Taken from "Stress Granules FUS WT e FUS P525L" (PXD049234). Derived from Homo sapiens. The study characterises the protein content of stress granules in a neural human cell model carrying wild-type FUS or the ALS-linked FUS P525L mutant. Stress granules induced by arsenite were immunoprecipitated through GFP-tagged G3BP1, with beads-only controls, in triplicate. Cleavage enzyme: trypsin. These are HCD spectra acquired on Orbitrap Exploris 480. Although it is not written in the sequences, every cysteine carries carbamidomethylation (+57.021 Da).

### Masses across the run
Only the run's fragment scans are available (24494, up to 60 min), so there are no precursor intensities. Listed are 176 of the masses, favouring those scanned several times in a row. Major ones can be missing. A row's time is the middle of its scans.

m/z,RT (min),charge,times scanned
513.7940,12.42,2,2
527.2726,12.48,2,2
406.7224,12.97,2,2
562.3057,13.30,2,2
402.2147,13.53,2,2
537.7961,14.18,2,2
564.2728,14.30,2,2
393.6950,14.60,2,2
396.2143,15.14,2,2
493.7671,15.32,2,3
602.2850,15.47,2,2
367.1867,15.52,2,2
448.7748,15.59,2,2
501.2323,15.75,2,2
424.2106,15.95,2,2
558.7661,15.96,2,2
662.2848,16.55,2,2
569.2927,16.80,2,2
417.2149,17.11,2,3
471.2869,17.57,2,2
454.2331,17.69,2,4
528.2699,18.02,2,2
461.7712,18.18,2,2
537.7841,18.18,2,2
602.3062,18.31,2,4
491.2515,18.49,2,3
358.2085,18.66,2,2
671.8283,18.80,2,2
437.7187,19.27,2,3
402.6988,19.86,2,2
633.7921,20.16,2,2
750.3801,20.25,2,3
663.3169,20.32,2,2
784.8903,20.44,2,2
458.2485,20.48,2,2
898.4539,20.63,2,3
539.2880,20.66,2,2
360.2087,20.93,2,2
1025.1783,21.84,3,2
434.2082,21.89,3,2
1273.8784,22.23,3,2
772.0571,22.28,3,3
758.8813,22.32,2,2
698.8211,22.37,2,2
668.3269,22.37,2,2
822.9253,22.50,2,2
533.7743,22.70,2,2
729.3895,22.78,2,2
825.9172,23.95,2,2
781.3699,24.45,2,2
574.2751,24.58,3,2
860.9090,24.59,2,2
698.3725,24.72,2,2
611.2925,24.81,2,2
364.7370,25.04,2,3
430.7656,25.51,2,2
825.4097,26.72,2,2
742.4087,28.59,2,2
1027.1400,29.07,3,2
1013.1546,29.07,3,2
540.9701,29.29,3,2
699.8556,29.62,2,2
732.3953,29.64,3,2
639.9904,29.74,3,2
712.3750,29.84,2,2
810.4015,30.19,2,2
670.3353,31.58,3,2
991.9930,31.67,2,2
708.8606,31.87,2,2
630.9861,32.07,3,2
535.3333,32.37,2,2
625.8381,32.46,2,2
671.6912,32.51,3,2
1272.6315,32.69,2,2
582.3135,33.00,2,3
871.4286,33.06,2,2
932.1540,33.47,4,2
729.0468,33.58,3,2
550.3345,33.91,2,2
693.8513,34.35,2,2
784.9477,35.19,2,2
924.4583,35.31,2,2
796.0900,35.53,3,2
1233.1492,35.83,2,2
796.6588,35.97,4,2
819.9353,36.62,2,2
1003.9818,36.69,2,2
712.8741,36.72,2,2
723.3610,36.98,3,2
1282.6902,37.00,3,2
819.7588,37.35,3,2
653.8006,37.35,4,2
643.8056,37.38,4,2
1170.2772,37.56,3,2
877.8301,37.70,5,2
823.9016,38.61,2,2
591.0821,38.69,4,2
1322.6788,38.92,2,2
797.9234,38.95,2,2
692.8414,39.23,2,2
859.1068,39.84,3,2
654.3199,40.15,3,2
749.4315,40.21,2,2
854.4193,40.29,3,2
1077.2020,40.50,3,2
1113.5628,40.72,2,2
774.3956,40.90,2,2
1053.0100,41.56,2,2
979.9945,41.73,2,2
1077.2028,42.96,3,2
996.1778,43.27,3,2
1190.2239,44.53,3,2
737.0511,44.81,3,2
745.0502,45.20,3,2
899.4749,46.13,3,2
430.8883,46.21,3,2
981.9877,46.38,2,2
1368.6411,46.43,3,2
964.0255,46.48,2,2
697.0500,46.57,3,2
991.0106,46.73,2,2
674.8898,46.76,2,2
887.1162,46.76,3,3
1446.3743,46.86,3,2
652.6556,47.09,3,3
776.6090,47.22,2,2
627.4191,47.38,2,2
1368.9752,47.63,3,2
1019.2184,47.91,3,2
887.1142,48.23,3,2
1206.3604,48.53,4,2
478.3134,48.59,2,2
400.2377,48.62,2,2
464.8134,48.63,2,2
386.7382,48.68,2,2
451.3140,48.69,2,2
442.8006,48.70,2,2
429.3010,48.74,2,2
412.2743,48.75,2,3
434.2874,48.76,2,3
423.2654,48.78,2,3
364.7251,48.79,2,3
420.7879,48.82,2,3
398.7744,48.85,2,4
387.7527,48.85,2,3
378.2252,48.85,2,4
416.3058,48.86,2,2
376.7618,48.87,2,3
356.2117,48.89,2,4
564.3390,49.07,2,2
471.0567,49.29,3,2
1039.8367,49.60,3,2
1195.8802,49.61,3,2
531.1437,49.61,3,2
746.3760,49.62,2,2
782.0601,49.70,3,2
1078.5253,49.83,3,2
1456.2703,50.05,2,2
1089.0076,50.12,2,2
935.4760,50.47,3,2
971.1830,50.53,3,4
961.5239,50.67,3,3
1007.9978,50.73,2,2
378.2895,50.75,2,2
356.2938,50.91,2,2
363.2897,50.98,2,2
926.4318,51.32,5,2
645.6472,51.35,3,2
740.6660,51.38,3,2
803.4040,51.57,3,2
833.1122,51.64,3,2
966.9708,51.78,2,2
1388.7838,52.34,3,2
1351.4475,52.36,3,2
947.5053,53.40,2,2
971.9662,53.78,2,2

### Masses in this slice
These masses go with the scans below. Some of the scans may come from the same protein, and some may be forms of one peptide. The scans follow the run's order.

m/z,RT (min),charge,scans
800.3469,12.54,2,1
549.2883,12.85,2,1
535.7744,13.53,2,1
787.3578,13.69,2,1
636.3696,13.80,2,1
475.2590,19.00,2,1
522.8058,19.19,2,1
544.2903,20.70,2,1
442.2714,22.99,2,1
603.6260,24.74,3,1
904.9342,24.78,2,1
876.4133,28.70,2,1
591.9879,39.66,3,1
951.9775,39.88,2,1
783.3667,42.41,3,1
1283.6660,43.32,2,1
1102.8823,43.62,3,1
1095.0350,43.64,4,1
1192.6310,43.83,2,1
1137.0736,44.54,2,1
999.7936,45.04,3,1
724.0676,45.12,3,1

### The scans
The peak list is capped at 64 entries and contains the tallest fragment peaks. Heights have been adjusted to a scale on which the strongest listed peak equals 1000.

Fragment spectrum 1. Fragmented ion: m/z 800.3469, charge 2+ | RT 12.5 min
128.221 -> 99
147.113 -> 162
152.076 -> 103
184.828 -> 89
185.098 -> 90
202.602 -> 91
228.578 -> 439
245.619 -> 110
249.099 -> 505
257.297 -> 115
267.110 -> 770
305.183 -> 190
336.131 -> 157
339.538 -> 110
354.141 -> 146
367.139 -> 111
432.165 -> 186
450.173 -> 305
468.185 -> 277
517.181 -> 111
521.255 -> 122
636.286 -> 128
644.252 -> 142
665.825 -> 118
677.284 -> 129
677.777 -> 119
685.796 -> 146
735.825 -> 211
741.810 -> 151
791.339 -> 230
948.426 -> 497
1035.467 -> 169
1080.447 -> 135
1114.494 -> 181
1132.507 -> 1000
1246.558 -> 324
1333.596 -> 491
Candidate: EHSNPSPSQDTDGTK
Conf.: confident
Protein: Signal-induced proliferation-associated 1-like protein 3 (SIPA1L3, O60292)
Matched peaks:
y1	147.113
y3	305.183
y5	521.255
y6	636.286
y9	948.426
y10	1035.467
y11	1132.507
y12	1246.558
y13	1333.596
y14++	735.825
b2	267.110
b3	354.141
b4	468.185
y11-H2O	1114.494
b2-H2O	249.099
b3-H2O	336.131
b4-H2O	450.173
p-H2O++	791.339
int PSQDTD	644.252

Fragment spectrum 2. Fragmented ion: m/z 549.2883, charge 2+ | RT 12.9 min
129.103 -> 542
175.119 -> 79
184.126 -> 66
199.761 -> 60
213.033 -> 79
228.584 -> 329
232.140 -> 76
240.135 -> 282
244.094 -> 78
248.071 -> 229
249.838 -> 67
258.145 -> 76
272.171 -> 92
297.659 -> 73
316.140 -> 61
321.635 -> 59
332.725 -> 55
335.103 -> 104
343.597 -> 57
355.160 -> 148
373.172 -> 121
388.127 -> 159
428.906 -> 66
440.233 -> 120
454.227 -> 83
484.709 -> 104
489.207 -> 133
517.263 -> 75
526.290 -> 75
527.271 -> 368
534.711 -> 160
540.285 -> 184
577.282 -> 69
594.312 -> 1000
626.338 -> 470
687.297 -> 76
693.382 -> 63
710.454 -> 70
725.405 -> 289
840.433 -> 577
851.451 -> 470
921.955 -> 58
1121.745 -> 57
Candidate: EKDVVSAHGR
Conf.: confident
Protein: Sodium channel and clathrin linker 1 (SCLT1, Q96NL6)
Matched peaks:
y1	175.119
y2	232.140
y4	440.233
y5	527.271
y6	626.338
y7	725.405
y8	840.433
b2	258.145
b3	373.172
b2-H2O	240.135
b3-H2O	355.160
b4-H2O	454.227
p-H2O++	540.285

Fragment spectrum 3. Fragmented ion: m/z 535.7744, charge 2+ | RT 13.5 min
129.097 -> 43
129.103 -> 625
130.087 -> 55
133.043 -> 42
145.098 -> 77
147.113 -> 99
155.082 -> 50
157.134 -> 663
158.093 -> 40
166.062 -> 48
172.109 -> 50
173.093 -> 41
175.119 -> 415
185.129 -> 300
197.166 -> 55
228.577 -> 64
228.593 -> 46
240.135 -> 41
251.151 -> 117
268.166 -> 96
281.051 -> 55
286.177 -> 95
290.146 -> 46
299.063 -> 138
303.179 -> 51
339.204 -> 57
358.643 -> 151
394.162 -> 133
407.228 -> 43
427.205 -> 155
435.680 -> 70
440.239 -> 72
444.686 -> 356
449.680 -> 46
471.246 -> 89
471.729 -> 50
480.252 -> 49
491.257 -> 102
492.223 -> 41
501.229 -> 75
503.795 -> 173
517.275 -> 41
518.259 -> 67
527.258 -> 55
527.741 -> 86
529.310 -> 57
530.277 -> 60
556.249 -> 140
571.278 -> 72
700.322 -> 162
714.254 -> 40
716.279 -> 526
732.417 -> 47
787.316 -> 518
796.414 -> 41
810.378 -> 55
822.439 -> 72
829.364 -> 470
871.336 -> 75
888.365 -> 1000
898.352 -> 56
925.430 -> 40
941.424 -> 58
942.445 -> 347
Candidate: KLEEMHQR
Conf.: confident
Protein: Sodium channel and clathrin linker 1 (SCLT1, Q96NL6)
Matched peaks:
y1	175.119
y2	303.179
y3	440.239
y4	571.278
y5	700.322
y6	829.364
y7	942.445
y7++	471.729
y1-NH3	158.093
y7-NH3	925.430
p-NH3++	527.258
Apparently also in the isolation window: ALTACEHDR, 2+, precursor 536.75. Ions: b2 185.129, b3 286.177, y2 290.146, y3 427.205, y4 556.249, y5 716.279, y6 787.316, y7 888.365

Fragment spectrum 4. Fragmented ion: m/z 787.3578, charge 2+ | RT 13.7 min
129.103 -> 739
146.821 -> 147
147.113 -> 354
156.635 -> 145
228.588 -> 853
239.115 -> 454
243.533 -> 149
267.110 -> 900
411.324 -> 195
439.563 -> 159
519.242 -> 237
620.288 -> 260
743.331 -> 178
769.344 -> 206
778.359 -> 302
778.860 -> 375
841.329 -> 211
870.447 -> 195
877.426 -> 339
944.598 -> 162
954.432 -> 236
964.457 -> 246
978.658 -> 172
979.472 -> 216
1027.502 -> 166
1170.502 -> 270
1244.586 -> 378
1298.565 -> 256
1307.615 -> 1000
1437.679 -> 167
Candidate: HEGTGQSSGITDQEK
Conf.: confident
Protein: CCR4-NOT transcription complex subunit 10 (CNOT10, Q9H9A5)
Matched peaks:
y1	147.113
y4	519.242
y5	620.288
y8	877.426
y9	964.457
y13	1307.615
b2	267.110
b10	954.432
b12	1170.502
b13	1298.565
y1-H2O	129.103
a2	239.115
p-H2O++	778.359
p-H2O++ iso1	778.860

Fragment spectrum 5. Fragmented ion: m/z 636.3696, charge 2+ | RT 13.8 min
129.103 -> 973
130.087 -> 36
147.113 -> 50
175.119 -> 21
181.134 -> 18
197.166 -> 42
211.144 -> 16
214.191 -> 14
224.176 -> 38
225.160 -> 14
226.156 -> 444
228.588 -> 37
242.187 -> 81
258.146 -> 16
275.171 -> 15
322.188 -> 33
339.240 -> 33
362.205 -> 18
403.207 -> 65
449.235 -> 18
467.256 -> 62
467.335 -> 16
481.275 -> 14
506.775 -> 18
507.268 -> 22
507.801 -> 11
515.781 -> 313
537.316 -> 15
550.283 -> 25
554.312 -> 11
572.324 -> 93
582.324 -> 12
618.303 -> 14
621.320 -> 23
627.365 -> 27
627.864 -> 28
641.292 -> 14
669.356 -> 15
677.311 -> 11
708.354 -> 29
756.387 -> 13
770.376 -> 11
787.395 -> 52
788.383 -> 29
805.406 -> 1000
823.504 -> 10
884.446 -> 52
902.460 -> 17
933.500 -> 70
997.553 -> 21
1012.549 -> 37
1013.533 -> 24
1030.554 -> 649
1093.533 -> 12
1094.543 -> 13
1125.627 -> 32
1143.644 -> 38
Candidate: KLPKPSATSSQK
Conf.: confident
Protein: Isoform 3 of Outer dense fiber protein 2 (ODF2, Q5BJF6-3)
Matched peaks:
y1	147.113
y2	275.171
y3	362.205
y4	449.235
y5	550.283
y6	621.320
y7	708.354
y8	805.406
y8++	403.207
y9	933.500
y9++	467.256
y10	1030.554
y10++	515.781
y11	1143.644
y11++	572.324
b2	242.187
b3	339.240
b4	467.335
b8	823.504
b11	1125.627
y1-H2O	129.103
y1-NH3	130.087
y2-NH3	258.146
y8-H2O	787.395
y8-NH3	788.383
y10-H2O	1012.549
y10-NH3	1013.533
y10-H2O++	506.775
y10-NH3++	507.268
b2-H2O	224.176
b2-NH3	225.160
b11-H2O++	554.312
a2	214.191
p-H2O++	627.365
int LP	211.144
int PK	226.156
int PKPSA	481.275
int PKPSAT	582.324
p-H2O++ iso1	627.864

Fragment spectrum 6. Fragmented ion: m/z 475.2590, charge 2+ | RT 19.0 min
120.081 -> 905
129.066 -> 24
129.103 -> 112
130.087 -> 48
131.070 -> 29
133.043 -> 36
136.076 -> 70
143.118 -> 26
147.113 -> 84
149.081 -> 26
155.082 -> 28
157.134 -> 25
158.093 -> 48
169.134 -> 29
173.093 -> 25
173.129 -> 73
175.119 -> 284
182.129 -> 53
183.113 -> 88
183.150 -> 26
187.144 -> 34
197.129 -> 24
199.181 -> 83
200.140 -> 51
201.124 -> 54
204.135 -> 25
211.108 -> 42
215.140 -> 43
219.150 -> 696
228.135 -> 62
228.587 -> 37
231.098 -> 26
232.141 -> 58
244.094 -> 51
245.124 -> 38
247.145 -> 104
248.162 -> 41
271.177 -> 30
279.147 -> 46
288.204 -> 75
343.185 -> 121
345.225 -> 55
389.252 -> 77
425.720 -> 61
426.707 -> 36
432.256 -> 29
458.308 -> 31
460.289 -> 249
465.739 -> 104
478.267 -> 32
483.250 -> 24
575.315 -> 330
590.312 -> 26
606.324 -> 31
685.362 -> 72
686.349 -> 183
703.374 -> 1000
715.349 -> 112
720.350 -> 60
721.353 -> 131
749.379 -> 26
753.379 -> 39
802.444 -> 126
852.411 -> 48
Candidate: FVQDATIR
Conf.: confident
Protein: Sodium channel and clathrin linker 1 (SCLT1, Q96NL6)
Matched peaks:
y1	175.119
y2	288.204
y3	389.252
y4	460.289
y5	575.315
y6	703.374
y7	802.444
b2	247.145
y1-NH3	158.093
y2-NH3	271.177
y6-H2O	685.362
y6-NH3	686.349
y6-H2O++	343.185
a2	219.150
int AT-H2O	155.082
int AT	173.093
int TI-CO	187.144
int TI-H2O	197.129
int VQ-CO	200.140
int TI	215.140
int VQ	228.135
int QD	244.094
F immonium	120.081

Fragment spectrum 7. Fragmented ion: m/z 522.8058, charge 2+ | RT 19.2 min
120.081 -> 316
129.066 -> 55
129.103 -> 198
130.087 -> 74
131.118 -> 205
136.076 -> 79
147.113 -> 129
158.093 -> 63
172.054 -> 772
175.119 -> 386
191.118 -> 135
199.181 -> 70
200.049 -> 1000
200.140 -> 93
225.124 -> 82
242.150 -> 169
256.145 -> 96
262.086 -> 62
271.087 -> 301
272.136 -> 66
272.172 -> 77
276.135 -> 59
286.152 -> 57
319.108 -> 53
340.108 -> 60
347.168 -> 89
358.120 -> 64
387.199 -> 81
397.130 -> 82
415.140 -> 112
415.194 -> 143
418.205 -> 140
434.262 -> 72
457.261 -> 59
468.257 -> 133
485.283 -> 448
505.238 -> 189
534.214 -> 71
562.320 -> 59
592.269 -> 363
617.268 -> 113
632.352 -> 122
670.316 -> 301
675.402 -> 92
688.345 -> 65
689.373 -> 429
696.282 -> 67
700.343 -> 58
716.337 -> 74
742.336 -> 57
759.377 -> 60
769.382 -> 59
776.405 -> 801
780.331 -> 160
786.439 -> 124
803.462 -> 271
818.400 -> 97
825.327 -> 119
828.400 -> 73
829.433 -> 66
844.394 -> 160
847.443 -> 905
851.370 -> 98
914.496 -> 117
Candidate: LQQLQSSIK
Conf.: fairly confident
Protein: Sodium channel and clathrin linker 1 (SCLT1, Q96NL6)
Matched peaks:
y1	147.113
y4	434.262
y5	562.320
y6	675.402
y7	803.462
b2	242.150
y1-H2O	129.103
y1-NH3	130.087
y7-NH3	786.439
y8-NH3	914.496
y8-H2O++	457.261
b2-NH3	225.124

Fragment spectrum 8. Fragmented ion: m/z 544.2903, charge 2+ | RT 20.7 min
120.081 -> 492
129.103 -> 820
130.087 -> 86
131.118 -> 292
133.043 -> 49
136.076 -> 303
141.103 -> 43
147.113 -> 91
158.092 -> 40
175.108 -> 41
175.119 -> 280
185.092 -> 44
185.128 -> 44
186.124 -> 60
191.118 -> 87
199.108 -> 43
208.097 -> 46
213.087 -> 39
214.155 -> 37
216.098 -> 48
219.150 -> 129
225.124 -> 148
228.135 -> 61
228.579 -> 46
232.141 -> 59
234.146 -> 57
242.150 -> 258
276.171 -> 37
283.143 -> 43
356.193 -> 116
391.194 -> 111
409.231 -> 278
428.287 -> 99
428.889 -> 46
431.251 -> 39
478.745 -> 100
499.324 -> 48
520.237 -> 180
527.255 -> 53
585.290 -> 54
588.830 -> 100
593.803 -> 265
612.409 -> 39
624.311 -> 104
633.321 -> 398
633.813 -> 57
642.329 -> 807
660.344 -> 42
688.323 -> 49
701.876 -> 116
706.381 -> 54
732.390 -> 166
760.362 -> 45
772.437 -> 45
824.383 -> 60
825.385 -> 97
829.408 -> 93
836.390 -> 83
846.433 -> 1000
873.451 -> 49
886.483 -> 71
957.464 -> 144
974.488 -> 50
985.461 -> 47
Candidate: LQNVLESER
Conf.: confident
Protein: Sodium channel and clathrin linker 1 (SCLT1, Q96NL6)
Matched peaks:
y1	175.119
y3	391.194
y4	520.237
y5	633.321
y6	732.390
y7	846.433
y8	974.488
b2	242.150
b3	356.193
y1-NH3	158.092
y7-NH3	829.408
y8-NH3	957.464
y8-H2O++	478.745
b2-NH3	225.124
a2	214.155

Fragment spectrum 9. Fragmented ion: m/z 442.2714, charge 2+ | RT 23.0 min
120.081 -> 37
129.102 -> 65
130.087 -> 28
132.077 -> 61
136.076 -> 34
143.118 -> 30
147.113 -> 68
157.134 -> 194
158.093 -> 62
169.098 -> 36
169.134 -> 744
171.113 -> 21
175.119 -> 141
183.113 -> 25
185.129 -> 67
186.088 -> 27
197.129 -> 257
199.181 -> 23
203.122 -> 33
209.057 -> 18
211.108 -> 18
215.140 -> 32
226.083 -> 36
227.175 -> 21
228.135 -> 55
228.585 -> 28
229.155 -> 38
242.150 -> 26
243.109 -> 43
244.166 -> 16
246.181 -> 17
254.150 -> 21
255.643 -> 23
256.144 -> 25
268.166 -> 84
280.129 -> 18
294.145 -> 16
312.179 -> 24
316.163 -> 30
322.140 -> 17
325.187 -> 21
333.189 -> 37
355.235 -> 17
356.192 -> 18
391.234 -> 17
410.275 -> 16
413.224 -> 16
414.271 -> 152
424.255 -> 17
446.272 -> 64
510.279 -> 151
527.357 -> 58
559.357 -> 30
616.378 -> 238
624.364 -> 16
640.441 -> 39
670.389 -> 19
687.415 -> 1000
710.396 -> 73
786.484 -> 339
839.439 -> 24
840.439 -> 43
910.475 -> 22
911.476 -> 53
Candidate: PVAGLLSAR
Conf.: confident
Protein: Tyrosine 3-monooxygenase (TH, P07101)
Matched peaks:
y1	175.119
y3	333.189
y4	446.272
y5	559.357
y6	616.378
y7	687.415
y8	786.484
b2	197.129
b3	268.166
b4	325.187
y1-NH3	158.093
y3-NH3	316.163
y7-NH3	670.389
a2	169.134
int VA-CO	143.118
int VA	171.113
int LL-CO	199.181
int LL	227.175
int VAG	228.135
int AGL	242.150
int AGLL	355.235

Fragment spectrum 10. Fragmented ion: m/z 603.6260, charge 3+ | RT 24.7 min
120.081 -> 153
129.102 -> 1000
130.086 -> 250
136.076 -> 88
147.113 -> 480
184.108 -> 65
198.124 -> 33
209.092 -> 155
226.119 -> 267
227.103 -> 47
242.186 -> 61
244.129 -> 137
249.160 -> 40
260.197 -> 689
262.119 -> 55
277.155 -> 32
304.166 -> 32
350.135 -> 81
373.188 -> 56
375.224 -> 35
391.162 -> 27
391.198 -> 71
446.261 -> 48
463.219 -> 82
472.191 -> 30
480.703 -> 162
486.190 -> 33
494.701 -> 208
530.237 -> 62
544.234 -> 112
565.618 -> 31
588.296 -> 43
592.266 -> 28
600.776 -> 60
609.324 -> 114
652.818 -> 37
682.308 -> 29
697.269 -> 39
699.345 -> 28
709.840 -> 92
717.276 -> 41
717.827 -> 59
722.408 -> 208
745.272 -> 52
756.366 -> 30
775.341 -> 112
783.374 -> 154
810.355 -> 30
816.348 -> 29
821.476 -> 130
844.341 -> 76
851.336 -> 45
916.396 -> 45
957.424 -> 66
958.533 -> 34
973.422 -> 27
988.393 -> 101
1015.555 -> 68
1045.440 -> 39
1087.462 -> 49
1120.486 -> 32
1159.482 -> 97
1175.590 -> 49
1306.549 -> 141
Candidate: DKFNECGHVLYADIK
Conf.: confident
Protein: Heterogeneous nuclear ribonucleoprotein M (HNRNPM, P52272)
Matched peaks:
y1	147.113
y2	260.197
y3	375.224
y4	446.261
y5	609.324
y6	722.408
y7	821.476
y8	958.533
y9	1015.555
y10	1175.590
y10++	588.296
y11++	652.818
y12++	709.840
y13++	783.374
b2	244.129
b3	391.198
b7	851.336
b8	988.393
b8++	494.701
b9	1087.462
b9++	544.234
b10++	600.776
b11++	682.308
b12++	717.827
b13++	775.341
y1-H2O	129.102
y1-NH3	130.086
y2-H2O	242.186
b2-H2O	226.119
b2-NH3	227.103
b3-H2O	373.188
b8-NH3++	486.190
b10-NH3++	592.266
int LY-CO	249.160
int FN	262.119
int LY	277.155
int YAD	350.135
int FNE	391.162
int LYAD	463.219
F immonium	120.081
Y immonium	136.076

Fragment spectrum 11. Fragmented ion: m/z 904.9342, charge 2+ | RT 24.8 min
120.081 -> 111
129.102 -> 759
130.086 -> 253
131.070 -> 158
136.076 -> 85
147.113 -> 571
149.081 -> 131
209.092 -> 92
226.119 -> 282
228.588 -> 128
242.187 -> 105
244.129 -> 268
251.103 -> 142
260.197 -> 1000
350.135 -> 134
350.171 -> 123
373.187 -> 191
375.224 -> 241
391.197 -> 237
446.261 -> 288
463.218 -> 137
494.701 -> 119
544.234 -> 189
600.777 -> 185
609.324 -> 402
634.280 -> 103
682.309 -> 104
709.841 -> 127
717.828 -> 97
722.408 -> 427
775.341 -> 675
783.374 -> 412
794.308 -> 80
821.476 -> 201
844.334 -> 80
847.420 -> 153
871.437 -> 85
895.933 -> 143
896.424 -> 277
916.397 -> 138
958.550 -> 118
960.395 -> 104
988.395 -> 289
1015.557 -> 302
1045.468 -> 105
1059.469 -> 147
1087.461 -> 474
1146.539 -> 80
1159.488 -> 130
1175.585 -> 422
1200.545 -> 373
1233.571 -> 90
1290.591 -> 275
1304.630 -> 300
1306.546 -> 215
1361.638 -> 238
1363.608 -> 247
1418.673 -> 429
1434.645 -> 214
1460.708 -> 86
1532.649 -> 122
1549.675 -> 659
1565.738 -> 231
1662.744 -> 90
Same neutral mass as scan 10, in a different charge state and at about the same time. The peaks in common include scan 10's y4, y5, y6, y7, y9, y10, y12++ and y13++.
Candidate: DKFNECGHVLYADIK
Conf.: confident
Protein: Heterogeneous nuclear ribonucleoprotein M (HNRNPM, P52272)
Matched peaks:
y1	147.113
y2	260.197
y3	375.224
y4	446.261
y5	609.324
y6	722.408
y7	821.476
y9	1015.557
y10	1175.585
y11	1304.630
y12	1418.673
y12++	709.841
y13	1565.738
y13++	783.374
y14++	847.420
b2	244.129
b3	391.197
b5	634.280
b6	794.308
b8	988.395
b8++	494.701
b9	1087.461
b9++	544.234
b10	1200.545
b10++	600.777
b11	1363.608
b11++	682.309
b12	1434.645
b12++	717.828
b13	1549.675
b13++	775.341
b14	1662.744
y1-H2O	129.102
y1-NH3	130.086
y2-H2O	242.187
b2-H2O	226.119
b3-H2O	373.187
b13-NH3	1532.649
a8	960.395
a9	1059.469
p-H2O++	895.933
p-NH3++	896.424
int YAD	350.135
int LYAD	463.218
F immonium	120.081
Y immonium	136.076

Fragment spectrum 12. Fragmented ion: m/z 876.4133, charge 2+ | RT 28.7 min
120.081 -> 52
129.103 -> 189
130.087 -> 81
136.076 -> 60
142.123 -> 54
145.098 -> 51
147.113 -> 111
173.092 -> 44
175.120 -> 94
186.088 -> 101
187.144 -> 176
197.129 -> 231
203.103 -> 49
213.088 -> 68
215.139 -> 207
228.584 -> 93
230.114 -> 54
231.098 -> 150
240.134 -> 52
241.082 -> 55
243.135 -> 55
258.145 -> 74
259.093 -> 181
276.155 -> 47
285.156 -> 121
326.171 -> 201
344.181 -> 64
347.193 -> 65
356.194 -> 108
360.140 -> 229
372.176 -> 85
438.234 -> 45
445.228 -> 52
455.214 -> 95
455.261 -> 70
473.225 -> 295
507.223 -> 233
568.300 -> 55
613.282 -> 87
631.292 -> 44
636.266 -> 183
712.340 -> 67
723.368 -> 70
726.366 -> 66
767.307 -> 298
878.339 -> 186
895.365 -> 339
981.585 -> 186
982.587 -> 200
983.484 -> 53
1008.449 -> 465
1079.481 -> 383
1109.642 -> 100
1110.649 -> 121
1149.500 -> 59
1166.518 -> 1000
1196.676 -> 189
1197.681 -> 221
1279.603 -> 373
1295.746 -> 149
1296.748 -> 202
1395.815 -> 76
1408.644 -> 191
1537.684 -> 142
Candidate: LTEELSALQMECAEK
Conf.: confident
Protein: Sodium channel and clathrin linker 1 (SCLT1, Q96NL6)
Matched peaks:
y1	147.113
y2	276.155
y3	347.193
y4	507.223
y5	636.266
y6	767.307
y7	895.365
y8	1008.449
y9	1079.481
y10	1166.518
y11	1279.603
y12	1408.644
y13	1537.684
b2	215.139
b3	344.181
b4	473.225
y1-H2O	129.103
y1-NH3	130.087
y2-H2O	258.145
y7-NH3	878.339
y10-NH3	1149.500
b2-H2O	197.129
b3-H2O	326.171
b4-H2O	455.214
b5-H2O	568.300
b7-H2O	726.366
a2	187.144
a4	445.228
int TE-CO	203.103
int TE-H2O	213.088
int TE	231.098
int EE-H2O	241.082
int EL	243.135
int EE	259.093
int TEE	360.140
int EEL	372.176

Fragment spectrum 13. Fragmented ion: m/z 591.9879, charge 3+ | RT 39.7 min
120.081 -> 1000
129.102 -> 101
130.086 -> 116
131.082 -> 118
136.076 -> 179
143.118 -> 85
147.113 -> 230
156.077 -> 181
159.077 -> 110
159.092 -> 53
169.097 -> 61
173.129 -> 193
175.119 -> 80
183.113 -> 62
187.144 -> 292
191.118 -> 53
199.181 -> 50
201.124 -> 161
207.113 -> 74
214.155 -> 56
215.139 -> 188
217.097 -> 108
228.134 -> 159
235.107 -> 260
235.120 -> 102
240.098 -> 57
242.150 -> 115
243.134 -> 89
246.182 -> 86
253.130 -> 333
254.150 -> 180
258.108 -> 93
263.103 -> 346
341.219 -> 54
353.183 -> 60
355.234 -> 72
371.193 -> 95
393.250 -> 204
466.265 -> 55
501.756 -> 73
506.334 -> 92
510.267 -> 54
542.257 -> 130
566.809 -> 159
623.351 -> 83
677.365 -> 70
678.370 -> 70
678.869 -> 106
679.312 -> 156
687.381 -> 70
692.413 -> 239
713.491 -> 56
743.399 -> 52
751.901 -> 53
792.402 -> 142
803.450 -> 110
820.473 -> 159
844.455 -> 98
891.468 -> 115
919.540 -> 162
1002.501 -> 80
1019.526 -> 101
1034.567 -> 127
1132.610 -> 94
Candidate: no reliable match

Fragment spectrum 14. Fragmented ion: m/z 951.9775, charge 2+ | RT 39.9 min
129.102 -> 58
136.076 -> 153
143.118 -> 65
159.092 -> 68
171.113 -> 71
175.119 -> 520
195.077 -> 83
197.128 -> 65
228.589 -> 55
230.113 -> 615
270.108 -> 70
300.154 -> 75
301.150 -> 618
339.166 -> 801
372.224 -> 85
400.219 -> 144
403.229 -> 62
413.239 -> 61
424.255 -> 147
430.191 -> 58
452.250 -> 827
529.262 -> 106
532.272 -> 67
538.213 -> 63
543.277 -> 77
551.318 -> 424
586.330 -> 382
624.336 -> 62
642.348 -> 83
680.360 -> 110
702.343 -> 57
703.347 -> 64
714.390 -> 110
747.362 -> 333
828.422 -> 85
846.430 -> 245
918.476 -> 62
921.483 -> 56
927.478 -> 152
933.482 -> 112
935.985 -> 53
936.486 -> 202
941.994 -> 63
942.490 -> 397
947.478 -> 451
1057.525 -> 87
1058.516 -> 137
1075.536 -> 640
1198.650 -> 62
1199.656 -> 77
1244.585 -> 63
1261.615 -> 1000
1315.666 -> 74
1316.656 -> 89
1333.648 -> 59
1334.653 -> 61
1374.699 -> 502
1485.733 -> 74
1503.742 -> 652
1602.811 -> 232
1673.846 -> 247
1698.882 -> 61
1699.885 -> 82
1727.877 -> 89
Candidate: TQAVELWQTVSQELDR
Conf.: confident
Protein: Sodium channel and clathrin linker 1 (SCLT1, Q96NL6)
Matched peaks:
y1	175.119
y3	403.229
y4	532.272
y6	747.362
y7	846.430
y8	947.478
y9	1075.536
y10	1261.615
y11	1374.699
y12	1503.742
y13	1602.811
y14	1673.846
b2	230.113
b3	301.150
b4	400.219
b5	529.262
b6	642.348
b7	828.422
b9	1057.525
y9-NH3	1058.516
y10-NH3	1244.585
y12-H2O	1485.733
b6-H2O	624.336
a4	372.224
int AV-CO	143.118
int AV	171.113
int AVE	300.154
int AVEL	413.239
W immonium	159.092

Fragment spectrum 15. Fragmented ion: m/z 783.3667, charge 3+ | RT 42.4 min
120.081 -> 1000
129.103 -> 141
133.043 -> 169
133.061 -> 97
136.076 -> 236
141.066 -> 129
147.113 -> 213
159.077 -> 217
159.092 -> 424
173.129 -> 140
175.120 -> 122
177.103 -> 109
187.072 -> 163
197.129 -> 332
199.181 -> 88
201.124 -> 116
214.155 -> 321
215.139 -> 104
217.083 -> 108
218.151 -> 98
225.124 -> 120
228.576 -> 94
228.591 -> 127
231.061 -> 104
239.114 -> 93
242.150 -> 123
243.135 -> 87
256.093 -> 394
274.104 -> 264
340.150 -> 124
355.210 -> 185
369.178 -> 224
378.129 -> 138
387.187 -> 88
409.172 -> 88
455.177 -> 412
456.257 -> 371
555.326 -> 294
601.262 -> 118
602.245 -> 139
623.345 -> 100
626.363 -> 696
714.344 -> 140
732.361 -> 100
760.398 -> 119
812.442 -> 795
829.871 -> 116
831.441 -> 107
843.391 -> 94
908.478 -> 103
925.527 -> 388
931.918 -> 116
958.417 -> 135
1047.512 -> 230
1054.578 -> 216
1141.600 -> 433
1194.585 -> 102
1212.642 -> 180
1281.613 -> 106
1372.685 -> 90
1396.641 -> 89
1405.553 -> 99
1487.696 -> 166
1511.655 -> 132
Candidate: QLDDFLEDCASELWAVTHAK
Conf.: confident
Protein: Protein moonraker (KIAA0753, Q2KHM9)
Matched peaks:
y1	147.113
y2	218.151
y3	355.210
y4	456.257
y5	555.326
y6	626.363
y7	812.442
y8	925.527
y9	1054.578
y10	1141.600
y11	1212.642
y13	1487.696
b2	242.150
b6	732.361
y1-H2O	129.103
y2-NH3	201.124
b2-NH3	225.124
b3-NH3	340.150
b4-NH3	455.177
b5-H2O	601.262
b5-NH3	602.245
b6-H2O	714.344
b7-H2O	843.391
b8-H2O	958.417
b12-H2O	1405.553
a2	214.155
int AS-H2O	141.066
int AS	159.077
int LE-CO	215.139
int SE	217.083
int DD	231.061
int TH	239.114
int LE	243.135
int DDF	378.129
F immonium	120.081
C(cam) immonium	133.043
W immonium	159.092

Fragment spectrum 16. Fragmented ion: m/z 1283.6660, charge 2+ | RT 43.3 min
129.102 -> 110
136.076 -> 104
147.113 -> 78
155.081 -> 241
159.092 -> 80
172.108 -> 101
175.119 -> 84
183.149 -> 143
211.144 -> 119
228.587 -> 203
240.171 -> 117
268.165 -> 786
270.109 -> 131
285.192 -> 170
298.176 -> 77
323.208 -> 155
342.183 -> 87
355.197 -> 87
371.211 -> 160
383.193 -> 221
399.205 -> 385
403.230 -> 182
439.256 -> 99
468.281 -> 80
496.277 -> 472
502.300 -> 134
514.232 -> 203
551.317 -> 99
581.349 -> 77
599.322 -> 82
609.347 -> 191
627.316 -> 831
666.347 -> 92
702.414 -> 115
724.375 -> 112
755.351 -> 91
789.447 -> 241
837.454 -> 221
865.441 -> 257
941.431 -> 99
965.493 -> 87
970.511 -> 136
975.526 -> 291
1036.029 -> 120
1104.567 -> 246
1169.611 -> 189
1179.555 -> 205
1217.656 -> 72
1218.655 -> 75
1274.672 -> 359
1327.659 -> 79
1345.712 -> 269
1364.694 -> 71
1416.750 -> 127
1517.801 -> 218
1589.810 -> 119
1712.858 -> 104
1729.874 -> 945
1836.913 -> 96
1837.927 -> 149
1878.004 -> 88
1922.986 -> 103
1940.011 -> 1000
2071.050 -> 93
Candidate: LDPGLMPLPDTAAGLEWSSLVNAAK
Conf.: confident
Protein: Signal-induced proliferation-associated 1-like protein 3 (SIPA1L3, O60292)
Matched peaks:
y1	147.113
y4	403.230
y5	502.300
y7	702.414
y8	789.447
y9	975.526
y10	1104.567
y11	1217.656
y12	1274.672
y13	1345.712
y14	1416.750
y15	1517.801
y17	1729.874
y17++	865.441
y19	1940.011
y19++	970.511
y20	2071.050
y20++	1036.029
y23++	1169.611
b4	383.193
b5	496.277
b6	627.316
b7	724.375
b8	837.454
y1-H2O	129.102
y17-NH3	1712.858
y19-NH3	1922.986
a3	298.176
a4	355.197
a5	468.281
a6	599.322
int PG	155.081
int PL-CO	183.149
int PL	211.144
int PGL	268.165
int DPG	270.109
int LMP	342.183
int PGLM	399.205
int PGLMPL	609.347
W immonium	159.092
y11 iso1	1218.655

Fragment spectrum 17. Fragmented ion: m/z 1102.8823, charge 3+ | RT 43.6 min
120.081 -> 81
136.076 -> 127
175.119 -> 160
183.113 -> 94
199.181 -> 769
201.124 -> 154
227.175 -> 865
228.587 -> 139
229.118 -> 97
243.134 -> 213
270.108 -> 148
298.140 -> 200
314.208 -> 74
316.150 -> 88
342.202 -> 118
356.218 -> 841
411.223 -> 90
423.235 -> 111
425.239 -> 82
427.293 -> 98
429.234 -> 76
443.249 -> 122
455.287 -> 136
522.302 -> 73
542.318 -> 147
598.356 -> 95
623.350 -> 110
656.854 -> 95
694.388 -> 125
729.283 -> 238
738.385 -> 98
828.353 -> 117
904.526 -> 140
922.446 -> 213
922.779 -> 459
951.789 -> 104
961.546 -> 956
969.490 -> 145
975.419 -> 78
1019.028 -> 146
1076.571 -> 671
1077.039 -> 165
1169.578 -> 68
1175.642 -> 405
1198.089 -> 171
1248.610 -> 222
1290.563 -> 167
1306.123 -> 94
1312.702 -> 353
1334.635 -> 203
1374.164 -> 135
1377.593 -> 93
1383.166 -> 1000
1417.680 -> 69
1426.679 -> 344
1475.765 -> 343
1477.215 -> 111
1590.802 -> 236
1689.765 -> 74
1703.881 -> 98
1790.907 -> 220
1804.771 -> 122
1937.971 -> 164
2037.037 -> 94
Candidate: LLEVSPGDTGWDVFSLDYHVDGPIATVFTR
Conf.: confident
Protein: Gamma-tubulin complex component 3 (TUBGCP3, Q96CW5)
Matched peaks:
y1	175.119
y3	423.235
y4	522.302
y5	623.350
y6	694.388
y8	904.526
y9	961.546
y10	1076.571
y11	1175.642
y12	1312.702
y12++	656.854
y13	1475.765
y13++	738.385
y14	1590.802
y15	1703.881
y16	1790.907
y17	1937.971
y18	2037.037
y18++	1019.028
y20++	1169.578
y21++	1198.089
y22++	1248.610
y23++	1306.123
y24++	1334.635
y25++	1383.166
y26++	1426.679
b2	227.175
b3	356.218
b4	455.287
b5	542.318
b10	969.490
y25-H2O++	1374.164
y26-H2O++	1417.680
a2	199.181
a4	427.293
int SL-H2O	183.113
int SL	201.124
int EV	229.118
int LE	243.134
int PGD	270.108
int EVS-H2O	298.140
int EVS	316.150
int LEV	342.202
int LEVS	429.234
F immonium	120.081
Y immonium	136.076

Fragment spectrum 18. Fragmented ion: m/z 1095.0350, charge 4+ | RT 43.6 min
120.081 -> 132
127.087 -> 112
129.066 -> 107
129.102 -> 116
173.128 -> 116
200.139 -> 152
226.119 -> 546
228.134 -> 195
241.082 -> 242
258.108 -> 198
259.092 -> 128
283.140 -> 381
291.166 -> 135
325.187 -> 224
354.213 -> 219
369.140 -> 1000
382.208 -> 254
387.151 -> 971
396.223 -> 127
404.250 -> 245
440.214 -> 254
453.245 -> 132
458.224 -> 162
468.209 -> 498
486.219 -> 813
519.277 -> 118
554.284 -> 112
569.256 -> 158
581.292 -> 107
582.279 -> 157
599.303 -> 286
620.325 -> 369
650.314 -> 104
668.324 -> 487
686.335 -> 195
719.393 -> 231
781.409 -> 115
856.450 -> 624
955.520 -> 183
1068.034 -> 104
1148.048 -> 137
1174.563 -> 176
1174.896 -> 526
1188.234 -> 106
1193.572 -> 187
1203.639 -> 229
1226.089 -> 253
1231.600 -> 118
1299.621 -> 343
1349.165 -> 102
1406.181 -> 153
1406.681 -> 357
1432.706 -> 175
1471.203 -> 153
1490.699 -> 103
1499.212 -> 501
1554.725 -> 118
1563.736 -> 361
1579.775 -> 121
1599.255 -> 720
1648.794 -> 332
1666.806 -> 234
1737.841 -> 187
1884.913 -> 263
Candidate: EEQVISLGPQVAEGENVFGVCHIFASFNDTFVHVTDLSGK
Conf.: confident
Protein: Small ribosomal subunit protein uS11 (RPS14, P62263)
Matched peaks:
y3	291.166
y4	404.250
y5	519.277
y6	620.325
y7	719.393
y9	955.520
y11	1203.639
y13	1432.706
y14	1579.775
y15	1666.806
y16	1737.841
y17	1884.913
y19++	1068.034
y20++	1148.048
y22++	1226.089
y23++	1299.621
y24++	1349.165
y25++	1406.181
y27++	1499.212
y28++	1563.736
y29++	1599.255
y30++	1648.794
y32+++	1174.563
y33+++	1193.572
b2	259.092
b3	387.151
b4	486.219
b5	599.303
b6	686.335
y1-H2O	129.102
y27-NH3++	1490.699
y28-H2O++	1554.725
b2-H2O	241.082
b3-H2O	369.140
b4-H2O	468.209
b5-H2O	581.292
b5-NH3	582.279
b6-H2O	668.324
b7-H2O	781.409
a4	458.224
int QV-CO	200.139
int PQ	226.119
int QV	228.134
int EQ	258.108
int GPQ	283.140
int PQV	325.187
int GPQV	382.208
int LGPQ	396.223
F immonium	120.081
y32+++ iso1	1174.896
y25++ iso1	1406.681

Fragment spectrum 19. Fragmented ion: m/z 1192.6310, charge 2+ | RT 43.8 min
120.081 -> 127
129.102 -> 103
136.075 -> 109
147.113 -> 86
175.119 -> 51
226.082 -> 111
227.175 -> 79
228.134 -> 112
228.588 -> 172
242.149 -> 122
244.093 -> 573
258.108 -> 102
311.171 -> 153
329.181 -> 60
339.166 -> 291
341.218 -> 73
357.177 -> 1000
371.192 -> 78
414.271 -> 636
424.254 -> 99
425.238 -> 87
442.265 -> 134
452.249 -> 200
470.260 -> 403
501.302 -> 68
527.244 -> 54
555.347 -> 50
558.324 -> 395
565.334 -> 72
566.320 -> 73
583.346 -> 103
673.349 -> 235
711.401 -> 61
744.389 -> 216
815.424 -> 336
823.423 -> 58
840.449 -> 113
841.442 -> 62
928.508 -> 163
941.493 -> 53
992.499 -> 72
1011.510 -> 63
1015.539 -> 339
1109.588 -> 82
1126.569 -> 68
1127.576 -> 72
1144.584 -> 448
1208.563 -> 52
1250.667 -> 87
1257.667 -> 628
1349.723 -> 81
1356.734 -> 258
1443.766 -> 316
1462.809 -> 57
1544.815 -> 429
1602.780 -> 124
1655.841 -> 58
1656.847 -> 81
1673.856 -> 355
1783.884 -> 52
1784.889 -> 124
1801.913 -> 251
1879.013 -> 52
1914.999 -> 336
Candidate: ENLILQETSVIESLAADGSPGLK
Conf.: confident
Protein: Nonsense-mediated mRNA decay factor SMG7 (SMG7, Q92540)
Matched peaks:
y1	147.113
y4	414.271
y5	501.302
y6	558.324
y7	673.349
y8	744.389
y9	815.424
y10	928.508
y11	1015.539
y12	1144.584
y13	1257.667
y14	1356.734
y15	1443.766
y16	1544.815
y17	1673.856
y18	1801.913
y19	1914.999
b2	244.093
b3	357.177
b4	470.260
b5	583.346
b6	711.401
b7	840.449
b8	941.493
y1-H2O	129.102
y12-H2O	1126.569
y17-H2O	1655.841
y18-NH3	1784.889
b2-H2O	226.082
b3-H2O	339.166
b4-H2O	452.249
b5-H2O	565.334
b5-NH3	566.320
b7-NH3	823.423
b10-H2O	1109.588
a3	329.181
a4	442.265
a5	555.347
int LI	227.175
int NL	228.134
int LQ	242.149
int QE	258.108
int NLI	341.218
int LQE	371.192
y12-H2O iso1	1127.576
y17-H2O iso1	1656.847

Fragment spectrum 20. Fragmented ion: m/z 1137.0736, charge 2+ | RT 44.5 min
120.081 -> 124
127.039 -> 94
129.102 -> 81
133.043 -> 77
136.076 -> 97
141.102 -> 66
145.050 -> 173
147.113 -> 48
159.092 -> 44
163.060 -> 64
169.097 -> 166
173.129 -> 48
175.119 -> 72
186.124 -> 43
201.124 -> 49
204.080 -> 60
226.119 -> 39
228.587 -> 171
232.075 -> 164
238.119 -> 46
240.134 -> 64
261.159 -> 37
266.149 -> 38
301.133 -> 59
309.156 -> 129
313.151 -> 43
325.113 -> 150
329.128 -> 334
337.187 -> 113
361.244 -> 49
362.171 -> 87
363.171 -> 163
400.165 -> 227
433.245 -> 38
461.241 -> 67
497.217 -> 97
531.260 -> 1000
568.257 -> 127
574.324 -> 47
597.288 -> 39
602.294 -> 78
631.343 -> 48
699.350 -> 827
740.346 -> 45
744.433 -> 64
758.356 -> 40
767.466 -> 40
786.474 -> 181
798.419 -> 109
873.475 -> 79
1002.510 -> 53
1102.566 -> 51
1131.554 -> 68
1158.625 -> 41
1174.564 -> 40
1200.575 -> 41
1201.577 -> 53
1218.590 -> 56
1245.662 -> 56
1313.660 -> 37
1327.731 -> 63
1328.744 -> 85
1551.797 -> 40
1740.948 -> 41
Candidate: FVDVLGLEEESLGSVPAPACAL
Conf.: confident
Protein: Ubiquitin carboxyl-terminal hydrolase isozyme L1 (UCHL1, P09936)
Matched peaks:
y3	363.171
y5	531.260
y6	602.294
y7	699.350
y8	798.419
b3	362.171
b4	461.241
b5	574.324
b6	631.343
b7	744.433
b8	873.475
b9	1002.510
b10	1131.554
b11	1218.590
b11-H2O	1200.575
b12-H2O	1313.660
a4	433.245
int PA-CO	141.102
int PA	169.097
int SL-CO	173.129
int SL	201.124
int AC-CO	204.080
int AC	232.075
int APA	240.134
int PAP	266.149
int PAC	329.128
int PAPA	337.187
int APAC	400.165
int PAPAC	497.217
int PAPACA	568.257
F immonium	120.081
C(cam) immonium	133.043
b11-H2O iso1	1201.577

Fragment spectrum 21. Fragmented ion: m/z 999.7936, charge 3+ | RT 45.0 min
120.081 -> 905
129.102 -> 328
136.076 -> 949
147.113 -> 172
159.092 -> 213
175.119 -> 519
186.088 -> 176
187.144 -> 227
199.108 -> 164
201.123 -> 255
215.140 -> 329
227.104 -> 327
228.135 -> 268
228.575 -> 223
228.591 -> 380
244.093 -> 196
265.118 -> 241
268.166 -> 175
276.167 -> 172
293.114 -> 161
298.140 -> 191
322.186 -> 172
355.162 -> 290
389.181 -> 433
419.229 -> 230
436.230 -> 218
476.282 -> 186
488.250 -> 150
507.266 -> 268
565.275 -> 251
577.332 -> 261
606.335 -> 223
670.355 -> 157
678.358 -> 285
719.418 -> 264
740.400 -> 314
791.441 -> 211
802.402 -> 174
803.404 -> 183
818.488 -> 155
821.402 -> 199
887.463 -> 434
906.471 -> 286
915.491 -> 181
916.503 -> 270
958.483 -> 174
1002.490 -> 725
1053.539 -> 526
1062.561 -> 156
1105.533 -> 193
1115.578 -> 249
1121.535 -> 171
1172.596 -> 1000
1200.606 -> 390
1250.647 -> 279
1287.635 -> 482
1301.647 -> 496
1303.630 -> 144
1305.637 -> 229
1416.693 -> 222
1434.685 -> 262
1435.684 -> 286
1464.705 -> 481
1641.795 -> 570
Candidate: EYGSTSSIDVQGMPEQSFFDILNEFR at M+1
Conf.: fairly confident
Protein: Signal-induced proliferation-associated 1-like protein 3 (SIPA1L3, O60292)
Matched peaks:
y1	175.119
y2	322.186
y4	565.275
y5	678.358
y6	791.441
y7	906.471
y8	1053.539
y9	1200.606
y10	1287.635
y13	1641.795
y13++	821.402
b2	293.114
a2	265.118
int PEQ	355.162
F immonium	120.081
Y immonium	136.076

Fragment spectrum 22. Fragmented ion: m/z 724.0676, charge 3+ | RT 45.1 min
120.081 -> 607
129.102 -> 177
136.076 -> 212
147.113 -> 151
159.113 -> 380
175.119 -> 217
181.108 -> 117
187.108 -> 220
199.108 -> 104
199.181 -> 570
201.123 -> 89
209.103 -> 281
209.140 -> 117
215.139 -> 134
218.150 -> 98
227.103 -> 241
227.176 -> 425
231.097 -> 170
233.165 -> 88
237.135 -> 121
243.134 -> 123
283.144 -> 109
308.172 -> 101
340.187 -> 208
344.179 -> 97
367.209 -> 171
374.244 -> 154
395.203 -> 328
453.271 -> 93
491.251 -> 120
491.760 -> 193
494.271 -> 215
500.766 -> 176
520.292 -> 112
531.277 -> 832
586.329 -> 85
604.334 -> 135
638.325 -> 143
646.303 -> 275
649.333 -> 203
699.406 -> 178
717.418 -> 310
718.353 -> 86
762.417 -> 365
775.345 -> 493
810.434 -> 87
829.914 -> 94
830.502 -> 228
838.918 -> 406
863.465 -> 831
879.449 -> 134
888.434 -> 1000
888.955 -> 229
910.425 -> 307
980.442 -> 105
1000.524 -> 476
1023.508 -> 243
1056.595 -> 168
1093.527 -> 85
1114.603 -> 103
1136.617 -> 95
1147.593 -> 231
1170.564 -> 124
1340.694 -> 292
Candidate: LLFITEIPELILEDPSEAK
Conf.: confident
Protein: Nonsense-mediated mRNA decay factor SMG7 (SMG7, Q92540)
Matched peaks:
y1	147.113
y2	218.150
y5	531.277
y6	646.303
y7	775.345
y8	888.434
y10	1114.603
y12	1340.694
b2	227.176
b3	374.244
b6	717.418
b7	830.502
b9	1056.595
y1-H2O	129.102
y2-NH3	201.123
y4-NH3++	209.103
b6-H2O	699.406
a2	199.181
int PE-CO	199.108
int IT	215.139
int PE	227.103
int TE	231.097
int EI	243.134
int EIP	340.187
int ITE	344.179
int IPEL	453.271
int FITE	491.251
F immonium	120.081
Apparently also in the isolation window: SVAHVTEADLFHTIETLMR, 3+, precursor 724.04. Ions: y1 175.119, b2 187.108, b4 395.203, b5 494.271, y4 520.292, y5 649.333, y6 762.417, y7 863.465, b9 910.425, y8 1000.524, b10 1023.508, y9 1147.593

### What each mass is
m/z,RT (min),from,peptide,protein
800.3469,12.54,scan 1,EHSNPSPSQDTDGTK,SIPA1L3
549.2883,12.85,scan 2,EKDVVSAHGR,SCLT1
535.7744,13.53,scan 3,KLEEMHQR,SCLT1
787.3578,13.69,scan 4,HEGTGQSSGITDQEK,CNOT10
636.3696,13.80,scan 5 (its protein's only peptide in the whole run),KLPKPSATSSQK,ODF2 (rests on one peptide)
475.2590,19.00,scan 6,FVQDATIR,SCLT1
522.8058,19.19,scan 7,LQQLQSSIK,SCLT1
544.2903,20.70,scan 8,LQNVLESER,SCLT1
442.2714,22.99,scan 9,PVAGLLSAR,TH
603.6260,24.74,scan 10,DKFNECGHVLYADIK,HNRNPM
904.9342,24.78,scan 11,DKFNECGHVLYADIK,HNRNPM
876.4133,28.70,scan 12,LTEELSALQMECAEK,SCLT1
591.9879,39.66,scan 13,unknown,-
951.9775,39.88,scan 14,TQAVELWQTVSQELDR,SCLT1
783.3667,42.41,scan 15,QLDDFLEDCASELWAVTHAK,KIAA0753
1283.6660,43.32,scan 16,LDPGLMPLPDTAAGLEWSSLVNAAK,SIPA1L3
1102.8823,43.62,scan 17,LLEVSPGDTGWDVFSLDYHVDGPIATVFTR,TUBGCP3
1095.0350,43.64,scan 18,EEQVISLGPQVAEGENVFGVCHIFASFNDTFVHVTDLSGK,RPS14
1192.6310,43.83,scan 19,ENLILQETSVIESLAADGSPGLK,SMG7
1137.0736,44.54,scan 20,FVDVLGLEEESLGSVPAPACAL,UCHL1
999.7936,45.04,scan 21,EYGSTSSIDVQGMPEQSFFDILNEFR at M+1,SIPA1L3
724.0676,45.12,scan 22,LLFITEIPELILEDPSEAK,SMG7

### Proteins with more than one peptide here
- Scans 1, 16 and 21: 3 peptides of Signal-induced proliferation-associated 1-like protein 3 (SIPA1L3, O60292). These scans cover residues 95-109, 201-226 and 1634-1658 of its 1781 residues.
- Scans 2, 3, 6, 7, 8, 12 and 14: 7 peptides of Sodium channel and clathrin linker 1 (SCLT1, Q96NL6). These scans cover residues 145-160, 260-269, 277-285, 371-378, 397-411, 445-452 and 495-503 of its 688 residues.
- Scans 19 and 22: 2 peptides of Nonsense-mediated mRNA decay factor SMG7 (SMG7, Q92540). These scans cover residues 483-524 of its 1137 residues.